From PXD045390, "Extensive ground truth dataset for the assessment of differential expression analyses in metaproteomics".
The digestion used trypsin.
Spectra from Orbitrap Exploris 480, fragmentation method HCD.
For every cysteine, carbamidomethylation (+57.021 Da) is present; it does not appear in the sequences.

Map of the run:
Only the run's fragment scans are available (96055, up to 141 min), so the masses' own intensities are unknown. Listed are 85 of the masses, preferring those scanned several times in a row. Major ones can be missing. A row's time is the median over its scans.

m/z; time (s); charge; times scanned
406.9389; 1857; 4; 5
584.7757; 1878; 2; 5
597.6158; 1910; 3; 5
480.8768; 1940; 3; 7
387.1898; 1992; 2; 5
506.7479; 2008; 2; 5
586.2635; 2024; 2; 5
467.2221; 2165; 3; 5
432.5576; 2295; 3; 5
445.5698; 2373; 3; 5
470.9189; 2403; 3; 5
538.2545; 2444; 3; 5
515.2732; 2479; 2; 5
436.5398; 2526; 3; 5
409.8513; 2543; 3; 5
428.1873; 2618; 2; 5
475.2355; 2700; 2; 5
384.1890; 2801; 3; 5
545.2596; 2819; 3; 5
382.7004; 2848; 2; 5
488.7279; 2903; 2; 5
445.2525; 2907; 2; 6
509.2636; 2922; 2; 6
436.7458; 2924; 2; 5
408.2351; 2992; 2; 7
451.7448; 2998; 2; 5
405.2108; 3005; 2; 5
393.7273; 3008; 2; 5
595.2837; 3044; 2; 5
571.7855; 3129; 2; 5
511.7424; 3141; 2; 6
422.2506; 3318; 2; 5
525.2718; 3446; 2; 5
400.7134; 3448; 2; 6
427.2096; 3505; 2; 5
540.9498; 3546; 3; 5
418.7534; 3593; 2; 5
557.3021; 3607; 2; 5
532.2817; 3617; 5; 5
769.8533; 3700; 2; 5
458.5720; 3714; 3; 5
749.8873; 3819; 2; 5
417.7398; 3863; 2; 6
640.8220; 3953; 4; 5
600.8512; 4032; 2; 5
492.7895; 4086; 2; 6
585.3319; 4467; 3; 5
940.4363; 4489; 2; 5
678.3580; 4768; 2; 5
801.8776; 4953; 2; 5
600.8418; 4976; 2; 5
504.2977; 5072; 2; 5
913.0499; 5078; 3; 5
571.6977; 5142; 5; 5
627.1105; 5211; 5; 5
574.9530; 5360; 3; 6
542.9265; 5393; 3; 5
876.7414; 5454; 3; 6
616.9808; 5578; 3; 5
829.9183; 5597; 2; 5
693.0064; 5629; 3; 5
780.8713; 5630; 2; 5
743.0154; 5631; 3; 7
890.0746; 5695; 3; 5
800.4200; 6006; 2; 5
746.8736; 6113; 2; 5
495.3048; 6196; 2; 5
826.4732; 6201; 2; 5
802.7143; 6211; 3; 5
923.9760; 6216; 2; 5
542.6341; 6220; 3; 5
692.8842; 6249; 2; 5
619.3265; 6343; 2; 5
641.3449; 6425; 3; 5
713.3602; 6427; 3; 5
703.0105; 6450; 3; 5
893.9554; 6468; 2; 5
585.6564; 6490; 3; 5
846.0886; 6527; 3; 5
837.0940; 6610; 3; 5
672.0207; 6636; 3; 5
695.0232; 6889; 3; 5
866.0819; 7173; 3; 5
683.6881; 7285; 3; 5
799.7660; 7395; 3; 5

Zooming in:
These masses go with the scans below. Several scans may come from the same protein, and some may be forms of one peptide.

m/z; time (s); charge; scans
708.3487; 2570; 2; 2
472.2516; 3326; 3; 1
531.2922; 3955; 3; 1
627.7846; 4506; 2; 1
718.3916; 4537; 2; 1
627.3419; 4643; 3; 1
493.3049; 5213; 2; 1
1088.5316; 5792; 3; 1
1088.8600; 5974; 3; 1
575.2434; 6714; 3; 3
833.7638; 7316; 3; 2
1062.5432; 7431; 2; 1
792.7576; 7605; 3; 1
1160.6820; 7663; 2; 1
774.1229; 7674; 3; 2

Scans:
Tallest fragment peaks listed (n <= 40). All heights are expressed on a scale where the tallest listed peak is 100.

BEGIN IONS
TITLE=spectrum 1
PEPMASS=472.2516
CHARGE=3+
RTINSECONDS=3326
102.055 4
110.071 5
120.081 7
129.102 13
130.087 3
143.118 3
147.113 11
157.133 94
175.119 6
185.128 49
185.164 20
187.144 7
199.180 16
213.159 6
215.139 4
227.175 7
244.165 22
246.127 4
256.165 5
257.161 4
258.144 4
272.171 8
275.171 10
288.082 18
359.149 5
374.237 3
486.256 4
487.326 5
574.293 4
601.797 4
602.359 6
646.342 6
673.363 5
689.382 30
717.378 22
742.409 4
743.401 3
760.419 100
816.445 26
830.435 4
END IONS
Peak annotations: none
Peptide call: unassigned

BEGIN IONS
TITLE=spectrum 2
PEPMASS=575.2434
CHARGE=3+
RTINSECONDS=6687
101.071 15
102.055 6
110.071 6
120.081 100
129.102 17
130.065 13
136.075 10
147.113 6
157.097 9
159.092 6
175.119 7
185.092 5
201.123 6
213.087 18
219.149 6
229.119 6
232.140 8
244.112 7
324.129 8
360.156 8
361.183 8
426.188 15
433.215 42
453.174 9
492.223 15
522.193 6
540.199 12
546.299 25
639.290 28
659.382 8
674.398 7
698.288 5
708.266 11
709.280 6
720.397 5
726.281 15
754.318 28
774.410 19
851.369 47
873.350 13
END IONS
Peak annotations: imm. E = 102.06; imm. H = 110.07; imm. F = 120.08; imm. W = 159.09; y1 = 175.12; int. PD-CO = 185.09; int. PD = 213.09; y2 = 232.14; b3 = 324.13; int. FPD = 360.16; y3 = 361.18; y7²⁺ = 426.19; b4 = 453.17; y4 = 492.22; b5-H2O = 522.19; b5 = 540.20; y5 = 639.29; a6 = 698.29; b6-H2O = 708.27; b6 = 726.28; y6 = 754.32; y7 = 851.37; b7 = 873.35
Peptide call: DAHESWFPDFMEGR
Match probability: 99%
Also possible: n/a
Protein: Phosphoribosylformylglycinamidine synthase subunit PurL (purL, Q1MG23, Rhizobium johnstonii)
Probably mixed in: VFQQFSTLDLISNGR, 3+, precursor 575.64. Ions: y4 = 433.22; y5 = 546.30; y6 = 659.38; y7 = 774.41

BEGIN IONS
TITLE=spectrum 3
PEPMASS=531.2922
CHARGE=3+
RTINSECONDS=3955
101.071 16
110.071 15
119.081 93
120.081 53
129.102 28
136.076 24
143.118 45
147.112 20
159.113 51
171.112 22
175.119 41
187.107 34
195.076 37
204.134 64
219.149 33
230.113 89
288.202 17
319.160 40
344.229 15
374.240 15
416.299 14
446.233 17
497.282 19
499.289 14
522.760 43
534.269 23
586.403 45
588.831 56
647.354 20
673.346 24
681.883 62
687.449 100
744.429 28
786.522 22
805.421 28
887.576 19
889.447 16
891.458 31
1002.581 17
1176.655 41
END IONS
Peak annotations: imm. Q = 101.07; y1 = 175.12; b2 = 230.11; y6²⁺ = 344.23; y3 = 416.30; y5 = 586.40; y11²⁺ = 588.83; y13²⁺ = 681.88; y6 = 687.45; y7 = 786.52; y8 = 887.58; y9 = 1002.58; y11 = 1176.66
Peptide call: TQSVSSDTVTGILKR
Match probability: 99%
Also possible: n/a
Protein: Transmembrane component of ABC transporter (RL0181, Q1MMY2, Rhizobium johnstonii)

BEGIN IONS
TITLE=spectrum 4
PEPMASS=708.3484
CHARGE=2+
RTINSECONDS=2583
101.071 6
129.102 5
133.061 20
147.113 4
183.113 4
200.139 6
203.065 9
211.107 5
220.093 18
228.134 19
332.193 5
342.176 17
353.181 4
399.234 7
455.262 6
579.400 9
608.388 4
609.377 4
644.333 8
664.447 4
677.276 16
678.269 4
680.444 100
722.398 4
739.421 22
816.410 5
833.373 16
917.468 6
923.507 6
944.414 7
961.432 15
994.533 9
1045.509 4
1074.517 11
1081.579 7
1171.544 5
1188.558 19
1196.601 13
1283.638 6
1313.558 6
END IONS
Peak annotations: imm. Q = 101.07; y1 = 133.06; a2 = 200.14; y2-NH3 = 203.07; b2-NH3 = 211.11; y2 = 220.09; b2 = 228.13; b3 = 342.18; b4 = 455.26; y7 = 677.28; b6-NH3 = 722.40; b6 = 739.42; y8 = 833.37; b8 = 923.51; y9-NH3 = 944.41; y9 = 961.43; b9 = 994.53; y10 = 1074.52; b10 = 1081.58; y11-NH3 = 1171.54; y11 = 1188.56; b11 = 1196.60; b12 = 1283.64
Peptide call: LNNLQRPSASDSN
Match probability: 99%
Also possible: n/a
Protein: Transmembrane component of ABC transporter (RL0181, Q1MMY2, Rhizobium johnstonii)

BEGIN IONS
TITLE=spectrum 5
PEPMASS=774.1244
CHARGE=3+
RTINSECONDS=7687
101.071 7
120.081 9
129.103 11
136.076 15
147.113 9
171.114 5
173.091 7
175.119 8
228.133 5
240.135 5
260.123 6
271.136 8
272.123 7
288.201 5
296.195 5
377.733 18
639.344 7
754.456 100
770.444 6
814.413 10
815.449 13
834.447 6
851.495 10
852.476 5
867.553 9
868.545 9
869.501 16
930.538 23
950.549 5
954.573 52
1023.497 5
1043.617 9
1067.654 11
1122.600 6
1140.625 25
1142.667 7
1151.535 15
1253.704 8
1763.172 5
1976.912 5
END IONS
Peak annotations: imm. Q = 101.07; b2 = 171.11; int. TA = 173.09; y1 = 175.12; int. VGD = 272.12; y2 = 288.20; y6²⁺ = 377.73; b8-H2O = 639.34; y6 = 754.46; b9 = 770.44; b10-H2O = 851.50; y7 = 867.55; b10 = 869.50; b11-H2O = 950.55; y8 = 954.57; y9 = 1067.65; b13-H2O = 1122.60; b13 = 1140.63; b14 = 1253.70
Peptide call: LGTVGGTALVVGDLISLPIQQLR
Match probability: 90%
Also possible: n/a
Protein: Phosphoribosylformylglycinamidine synthase subunit PurL (purL, Q1MG23, Rhizobium johnstonii)

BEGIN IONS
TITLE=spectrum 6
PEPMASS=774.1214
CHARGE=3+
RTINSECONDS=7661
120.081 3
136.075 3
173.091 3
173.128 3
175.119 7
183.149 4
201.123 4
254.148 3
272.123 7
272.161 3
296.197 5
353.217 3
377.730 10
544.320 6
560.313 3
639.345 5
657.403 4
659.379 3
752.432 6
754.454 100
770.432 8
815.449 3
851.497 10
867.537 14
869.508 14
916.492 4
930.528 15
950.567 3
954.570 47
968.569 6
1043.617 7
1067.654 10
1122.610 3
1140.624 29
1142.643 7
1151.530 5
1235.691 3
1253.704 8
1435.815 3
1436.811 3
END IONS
Same precursor as scan 5 and at about the same time. The peaks in common include scan 5's b13, b14, y1, y6, y6²⁺, y7, y8 and y9.
Peak annotations: int. TA = 173.09; int. TV-CO = 173.13; y1 = 175.12; int. TV = 201.12; b3-H2O = 254.15; int. VGD = 272.12; b3 = 272.16; b4-H2O = 353.22; y6²⁺ = 377.73; y4 = 544.32; b8-H2O = 639.35; y5 = 657.40; b9-H2O = 752.43; y6 = 754.45; b9 = 770.43; b10-H2O = 851.50; y7 = 867.54; b10 = 869.51; b11-H2O = 950.57; y8 = 954.57; b11 = 968.57; y9 = 1067.65; b13-H2O = 1122.61; b13 = 1140.62; b14-H2O = 1235.69; b14 = 1253.70; b16-H2O = 1435.82; b16-H2O+i = 1436.81
Peptide call: LGTVGGTALVVGDLISLPIQQLR
Match probability: 99%
Also possible: n/a
Protein: Phosphoribosylformylglycinamidine synthase subunit PurL (purL, Q1MG23, Rhizobium johnstonii)

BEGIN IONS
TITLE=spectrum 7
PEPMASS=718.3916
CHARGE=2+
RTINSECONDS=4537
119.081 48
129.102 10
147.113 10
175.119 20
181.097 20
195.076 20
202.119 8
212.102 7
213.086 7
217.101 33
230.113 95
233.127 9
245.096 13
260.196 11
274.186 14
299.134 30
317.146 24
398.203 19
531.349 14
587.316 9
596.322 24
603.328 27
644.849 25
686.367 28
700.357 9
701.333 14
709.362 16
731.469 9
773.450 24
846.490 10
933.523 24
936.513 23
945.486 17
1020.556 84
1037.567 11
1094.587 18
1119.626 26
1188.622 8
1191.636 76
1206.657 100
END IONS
Against scan 3, the neutral mass is about 156.09 Da lighter. Shared peaks include that scan's b2. Shifted by that mass: that scan's y9 to 846.49 (y8 here), y11 to 1020.56 (y10 here).
Peak annotations: y1-H2O = 129.10; y1 = 147.11; a2 = 202.12; b2-H2O = 212.10; b2-NH3 = 213.09; b2 = 230.11; y2 = 260.20; b3-H2O = 299.13; b3 = 317.15; b4-H2O = 398.20; y5 = 531.35; y7 = 731.47; y8 = 846.49; y9 = 933.52; y10 = 1020.56; y11 = 1119.63; y12 = 1206.66
Peptide call: TQSVSSDTVTGILK
Match probability: 90%
Also possible: n/a
Protein: Transmembrane component of ABC transporter (RL0181, Q1MMY2, Rhizobium johnstonii)
Probably mixed in: M[+15.9949]PPGTYGTIVEVR, 2+, precursor 718.36. Ions: y1 = 175.12; b2 = 245.10; y2 = 274.19; y7 = 773.45; y8 = 936.51; y9 = 1037.57; y10 = 1094.59; y11 = 1191.64

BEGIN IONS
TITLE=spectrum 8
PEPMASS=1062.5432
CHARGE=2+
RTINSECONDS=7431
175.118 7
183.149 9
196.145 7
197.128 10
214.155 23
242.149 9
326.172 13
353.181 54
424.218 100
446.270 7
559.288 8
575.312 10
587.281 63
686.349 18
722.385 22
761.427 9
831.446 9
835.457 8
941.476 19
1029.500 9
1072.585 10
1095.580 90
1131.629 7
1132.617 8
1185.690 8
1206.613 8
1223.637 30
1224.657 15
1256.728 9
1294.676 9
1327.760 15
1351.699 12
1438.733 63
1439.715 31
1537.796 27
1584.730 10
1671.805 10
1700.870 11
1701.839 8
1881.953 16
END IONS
Peak annotations: y1 = 175.12; int. QL-CO = 214.16; int. QL = 242.15; b3 = 353.18; b4 = 424.22; y4 = 446.27; a5 = 559.29; y5 = 575.31; b5 = 587.28; b6 = 686.35; y6 = 722.39; y7 = 835.46; b9 = 1029.50; y9 = 1095.58; y10-NH3 = 1206.61; y10 = 1223.64; y11 = 1351.70; y12 = 1438.73; y13 = 1537.80; y14 = 1700.87
Peptide call: [-17.0265]-QQLAYVSQQPYLFEGTIR
Match probability: 99%
Also possible: n/a
Protein: Transmembrane component of ABC transporter (RL0181, Q1MMY2, Rhizobium johnstonii)

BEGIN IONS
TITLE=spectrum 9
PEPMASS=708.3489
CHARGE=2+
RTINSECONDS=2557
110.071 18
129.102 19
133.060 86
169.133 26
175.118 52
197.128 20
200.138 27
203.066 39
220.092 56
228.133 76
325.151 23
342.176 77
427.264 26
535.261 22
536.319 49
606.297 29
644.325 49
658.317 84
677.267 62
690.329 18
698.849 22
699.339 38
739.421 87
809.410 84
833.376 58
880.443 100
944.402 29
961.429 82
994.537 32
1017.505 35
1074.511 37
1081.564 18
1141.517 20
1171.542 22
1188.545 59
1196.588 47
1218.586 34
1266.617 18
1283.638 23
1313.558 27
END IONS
Same precursor as scan 4 and at about the same time. Shared peaks include scan 4's b12, y1, y2, y7, y8, y9, y10 and y11.
Peak annotations: y1 = 133.06; a2 = 200.14; y2-NH3 = 203.07; y2 = 220.09; b2 = 228.13; b3-NH3 = 325.15; b3 = 342.18; y7 = 677.27; prec-H2O²⁺ = 699.34; b6 = 739.42; y8 = 833.38; y9-NH3 = 944.40; y9 = 961.43; b9 = 994.54; y10 = 1074.51; b10 = 1081.56; y11-NH3 = 1171.54; y11 = 1188.55; b11 = 1196.59; b12-NH3 = 1266.62; b12 = 1283.64
Peptide call: LNNLQRPSASDSN
Match probability: 99%
Also possible: n/a
Protein: Transmembrane component of ABC transporter (RL0181, Q1MMY2, Rhizobium johnstonii)

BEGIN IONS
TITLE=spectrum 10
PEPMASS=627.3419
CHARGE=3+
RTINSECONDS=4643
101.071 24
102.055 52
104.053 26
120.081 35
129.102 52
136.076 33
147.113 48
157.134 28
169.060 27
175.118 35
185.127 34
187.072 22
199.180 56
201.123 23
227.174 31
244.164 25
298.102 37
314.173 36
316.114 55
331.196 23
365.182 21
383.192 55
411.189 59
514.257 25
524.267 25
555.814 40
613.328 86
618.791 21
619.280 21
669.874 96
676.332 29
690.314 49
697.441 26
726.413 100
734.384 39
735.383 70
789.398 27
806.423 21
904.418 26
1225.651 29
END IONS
Peak annotations: imm. Q = 101.07; a1 = 102.06; y1-H2O = 129.10; y1 = 147.11; int. IA-CO = 157.13; b2-H2O = 169.06; int. IA = 185.13; b2 = 187.07; int. IL-CO = 199.18; int. IL = 227.17; b3-H2O = 298.10; b3 = 316.11; b4-H2O = 411.19; b5-H2O = 524.27; y10²⁺ = 555.81; y11²⁺ = 613.33; y12²⁺ = 669.87; y6 = 697.44; y13²⁺ = 726.41; y11 = 1225.65
Peptide call: EGEILIDGQDIAHITKK
Match probability: 99%
Also possible: n/a
Protein: Transmembrane component of ABC transporter (RL0181, Q1MMY2, Rhizobium johnstonii)

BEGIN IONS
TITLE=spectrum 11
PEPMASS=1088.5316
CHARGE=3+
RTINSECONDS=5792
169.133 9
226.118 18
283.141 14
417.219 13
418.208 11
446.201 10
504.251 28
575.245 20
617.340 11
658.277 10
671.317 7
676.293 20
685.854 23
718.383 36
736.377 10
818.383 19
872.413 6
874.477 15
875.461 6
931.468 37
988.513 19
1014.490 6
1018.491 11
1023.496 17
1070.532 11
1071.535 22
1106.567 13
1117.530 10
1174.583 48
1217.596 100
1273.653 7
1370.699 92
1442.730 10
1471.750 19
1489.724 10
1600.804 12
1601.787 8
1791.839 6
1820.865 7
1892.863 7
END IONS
Peak annotations: int. QP = 226.12; int. PQG = 283.14; y4 = 417.22; int. PQGY = 446.20; y5 = 504.25; int. PQGYE = 575.25; y6 = 617.34; b6 = 671.32; int. PQGYET = 676.29; y14²⁺ = 685.85; y7 = 718.38; y15²⁺ = 736.38; b7 = 818.38; y9 = 874.48; b8 = 931.47; y10 = 988.51; y20-H2O²⁺ = 1014.49; b9 = 1018.49; y20²⁺ = 1023.50; b10-H2O = 1071.54; y12 = 1174.58; b11 = 1217.60; y13 = 1273.65; y14 = 1370.70; y15 = 1471.75; y16 = 1600.80; b16 = 1791.84; y18 = 1820.87; b17 = 1892.86
Peptide call: LAYAHDFISAQPQGYETPVGENGVTLSGGQR with an M+1 precursor
Match probability: 99%
Also possible: n/a
Protein: Transmembrane component of ABC transporter (RL0181, Q1MMY2, Rhizobium johnstonii)

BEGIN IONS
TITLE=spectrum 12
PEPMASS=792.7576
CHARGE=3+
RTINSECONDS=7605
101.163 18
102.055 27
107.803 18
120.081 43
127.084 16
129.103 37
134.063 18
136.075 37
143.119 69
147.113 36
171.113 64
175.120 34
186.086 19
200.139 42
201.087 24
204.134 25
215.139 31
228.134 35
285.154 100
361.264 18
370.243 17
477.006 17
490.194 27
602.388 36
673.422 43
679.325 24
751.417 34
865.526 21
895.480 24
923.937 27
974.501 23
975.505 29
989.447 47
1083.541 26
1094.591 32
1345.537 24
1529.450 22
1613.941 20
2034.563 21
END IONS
Peak annotations: none
Peptide call: unassigned

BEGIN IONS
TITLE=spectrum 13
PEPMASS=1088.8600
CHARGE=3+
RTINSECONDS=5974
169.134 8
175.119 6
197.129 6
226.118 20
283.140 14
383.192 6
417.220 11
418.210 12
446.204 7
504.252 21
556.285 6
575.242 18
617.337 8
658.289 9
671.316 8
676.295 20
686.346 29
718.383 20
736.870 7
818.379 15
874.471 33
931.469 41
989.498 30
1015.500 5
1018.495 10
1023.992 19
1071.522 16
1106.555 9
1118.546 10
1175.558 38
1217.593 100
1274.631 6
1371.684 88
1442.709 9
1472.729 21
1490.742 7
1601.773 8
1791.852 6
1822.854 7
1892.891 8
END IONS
Peak annotations: int. PV-CO = 169.13; y1 = 175.12; int. PV = 197.13; int. QP = 226.12; int. PQG = 283.14; int. PVGE = 383.19; y4 = 417.22; int. PQGY = 446.20; y5 = 504.25; b5 = 556.29; int. PQGYE = 575.24; y6 = 617.34; b6 = 671.32; int. PQGYET = 676.30; y14²⁺ = 686.35; y7 = 718.38; y15²⁺ = 736.87; b7 = 818.38; y9 = 874.47; b8 = 931.47; y10 = 989.50; b9 = 1018.50; y20²⁺ = 1023.99; b10-H2O = 1071.52; y11 = 1118.55; y12 = 1175.56; b11 = 1217.59; y13 = 1274.63; y14 = 1371.68; b13 = 1442.71; y15 = 1472.73; y16 = 1601.77; b16 = 1791.85; b17 = 1892.89
Peptide call: LAYAHDFISAQPQGYETPVGEN[+0.9840]GVTLSGGQR with an M+1 precursor
Match probability: 90%
Also possible: n/a
Protein: Transmembrane component of ABC transporter (RL0181, Q1MMY2, Rhizobium johnstonii)

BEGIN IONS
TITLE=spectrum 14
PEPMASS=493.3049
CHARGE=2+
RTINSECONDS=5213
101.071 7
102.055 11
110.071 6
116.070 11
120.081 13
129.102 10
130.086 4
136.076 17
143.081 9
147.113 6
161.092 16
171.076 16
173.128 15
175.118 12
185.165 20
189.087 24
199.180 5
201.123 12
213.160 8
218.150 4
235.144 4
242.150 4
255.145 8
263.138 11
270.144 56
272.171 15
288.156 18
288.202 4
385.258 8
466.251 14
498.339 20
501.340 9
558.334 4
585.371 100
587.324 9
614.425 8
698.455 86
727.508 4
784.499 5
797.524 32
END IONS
Peak annotations: a2 = 161.09; b2-H2O = 171.08; int. TV-CO = 173.13; y1 = 175.12; int. VI-CO = 185.17; b2 = 189.09; int. TV = 201.12; int. VI = 213.16; y2-NH3 = 255.15; b3-H2O = 270.14; y2 = 272.17; b3 = 288.16; y3 = 385.26; y4 = 498.34; y5 = 585.37; y6 = 698.46; y7 = 797.52
Peptide call: STVISLIPR
Match probability: 99%
Also possible: n/a
Protein: Transmembrane component of ABC transporter (RL0181, Q1MMY2, Rhizobium johnstonii)

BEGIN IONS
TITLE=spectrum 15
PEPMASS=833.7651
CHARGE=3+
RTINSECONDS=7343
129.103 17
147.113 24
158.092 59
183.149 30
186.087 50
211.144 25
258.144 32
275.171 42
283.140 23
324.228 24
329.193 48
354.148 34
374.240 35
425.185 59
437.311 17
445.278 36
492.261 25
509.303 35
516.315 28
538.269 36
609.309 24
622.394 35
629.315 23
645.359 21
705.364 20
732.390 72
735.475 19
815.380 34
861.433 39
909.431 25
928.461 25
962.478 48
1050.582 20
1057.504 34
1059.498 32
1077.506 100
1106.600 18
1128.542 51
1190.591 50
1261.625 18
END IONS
Peak annotations: y1-H2O = 129.10; y1 = 147.11; a2 = 158.09; int. PI-CO = 183.15; b2 = 186.09; int. PI = 211.14; y2-NH3 = 258.14; y2 = 275.17; b3 = 283.14; int. PIL = 324.23; y3 = 374.24; int. PILL = 437.31; y4 = 445.28; b5 = 509.30; y5 = 516.32; b6 = 622.39; y6 = 645.36; y7 = 732.39; b7 = 735.48; y8 = 861.43; y9 = 962.48; b10 = 1050.58; y10-H2O = 1059.50; y10 = 1077.51; y11 = 1190.59; y12 = 1261.63
Peptide call: NAPILLLDEATSALDTESEAAVQK
Match probability: 99%
Also possible: n/a
Protein: Transmembrane component of ABC transporter (RL0181, Q1MMY2, Rhizobium johnstonii)

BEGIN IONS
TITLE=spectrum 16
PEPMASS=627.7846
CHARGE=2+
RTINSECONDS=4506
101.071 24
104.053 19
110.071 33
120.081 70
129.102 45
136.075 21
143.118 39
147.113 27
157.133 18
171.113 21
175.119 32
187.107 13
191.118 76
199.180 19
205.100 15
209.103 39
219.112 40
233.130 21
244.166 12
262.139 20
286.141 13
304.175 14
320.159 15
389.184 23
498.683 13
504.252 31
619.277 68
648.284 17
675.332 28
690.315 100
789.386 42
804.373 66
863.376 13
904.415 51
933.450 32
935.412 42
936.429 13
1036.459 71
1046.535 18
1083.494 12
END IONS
Peak annotations: imm. M = 104.05; imm. F = 120.08; y1 = 175.12; a2 = 191.12; b2 = 219.11; b3 = 320.16; prec-NH3²⁺ = 619.28; y5 = 675.33; y6 = 804.37; y7 = 935.41; y8 = 1036.46
Peptide call: AFTMEEELER
Match probability: 99%
Also possible: n/a
Protein: Transmembrane component of ABC transporter (RL0181, Q1MMY2, Rhizobium johnstonii)
Probably mixed in: M[+15.9949]IQMQTNLDVADNSGAR, 3+, precursor 627.29. Ions: b3 = 389.18; y5 = 504.25; b5 = 648.28; y7 = 690.32; y8 = 789.39; b7 = 863.38; y9 = 904.42

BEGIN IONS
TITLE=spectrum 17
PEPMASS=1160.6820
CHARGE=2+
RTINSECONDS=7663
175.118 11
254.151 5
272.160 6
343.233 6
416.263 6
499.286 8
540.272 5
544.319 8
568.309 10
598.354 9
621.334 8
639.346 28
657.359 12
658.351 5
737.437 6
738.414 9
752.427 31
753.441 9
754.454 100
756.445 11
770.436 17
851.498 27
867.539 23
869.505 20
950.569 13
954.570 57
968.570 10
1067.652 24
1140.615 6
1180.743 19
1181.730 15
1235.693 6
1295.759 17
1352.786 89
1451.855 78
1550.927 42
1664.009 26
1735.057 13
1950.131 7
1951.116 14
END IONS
The same neutral mass as scan 5, at another charge and at about the same time. The peaks in common include scan 5's b9, b10, b13, y1, y6, y7, y8 and y9.
Peak annotations: y1 = 175.12; b3-H2O = 254.15; b3 = 272.16; y3 = 416.26; y4 = 544.32; b7-H2O = 568.31; b8-H2O = 639.35; b8 = 657.36; y6-NH3 = 737.44; b9-H2O = 752.43; y6 = 754.45; b9 = 770.44; b10-H2O = 851.50; y7 = 867.54; b10 = 869.51; b11-H2O = 950.57; y8 = 954.57; b11 = 968.57; y9 = 1067.65; b13 = 1140.62; y10 = 1180.74; b14-H2O = 1235.69; y11 = 1295.76; y12 = 1352.79; y13 = 1451.86; y14 = 1550.93; y15 = 1664.01; y16 = 1735.06; y19 = 1950.13
Peptide call: LGTVGGTALVVGDLISLPIQQLR
Match probability: 99%
Also possible: n/a
Protein: Phosphoribosylformylglycinamidine synthase subunit PurL (purL, Q1MG23, Rhizobium johnstonii)

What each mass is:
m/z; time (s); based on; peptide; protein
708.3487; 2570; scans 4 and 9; LNNLQRPSASDSN; Transmembrane component of ABC transporter (Q1MMY2)
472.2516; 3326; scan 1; not assigned; -
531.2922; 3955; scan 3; TQSVSSDTVTGILKR; Transmembrane component of ABC transporter (Q1MMY2)
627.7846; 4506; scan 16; AFTMEEELER; Transmembrane component of ABC transporter (Q1MMY2)
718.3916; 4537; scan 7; TQSVSSDTVTGILK; Transmembrane component of ABC transporter (Q1MMY2)
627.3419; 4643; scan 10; EGEILIDGQDIAHITKK; Transmembrane component of ABC transporter (Q1MMY2)
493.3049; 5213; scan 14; STVISLIPR; Transmembrane component of ABC transporter (Q1MMY2)
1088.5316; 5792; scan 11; LAYAHDFISAQPQGYETPVGENGVTLSGGQR with an M+1 precursor; Transmembrane component of ABC transporter (Q1MMY2)
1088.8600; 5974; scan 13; LAYAHDFISAQPQGYETPVGEN[+0.9840]GVTLSGGQR with an M+1 precursor; Transmembrane component of ABC transporter (Q1MMY2)
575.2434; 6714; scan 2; DAHESWFPDFMEGR; purL
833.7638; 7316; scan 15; NAPILLLDEATSALDTESEAAVQK; Transmembrane component of ABC transporter (Q1MMY2)
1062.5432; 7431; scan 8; [-17.0265]-QQLAYVSQQPYLFEGTIR; Transmembrane component of ABC transporter (Q1MMY2)
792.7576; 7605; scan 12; not assigned; -
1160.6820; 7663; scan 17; LGTVGGTALVVGDLISLPIQQLR; purL
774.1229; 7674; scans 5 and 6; LGTVGGTALVVGDLISLPIQQLR; purL

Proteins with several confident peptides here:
- Scans 2, 5, 6 and 17: 2 peptides of Phosphoribosylformylglycinamidine synthase subunit PurL (purL, Q1MG23, Rhizobium johnstonii). These scans cover residues 701-737 of its 744 residues.
- Scans 3, 4, 7, 8, 9, 10, 11, 13, 14, 15 and 16: 9 peptides of Transmembrane component of ABC transporter (RL0181, Q1MMY2, Rhizobium johnstonii). These scans cover residues 8-22, 227-236, 391-399, 405-421, 425-442, 463-493, 505-528 and 583-595 of its 595 residues.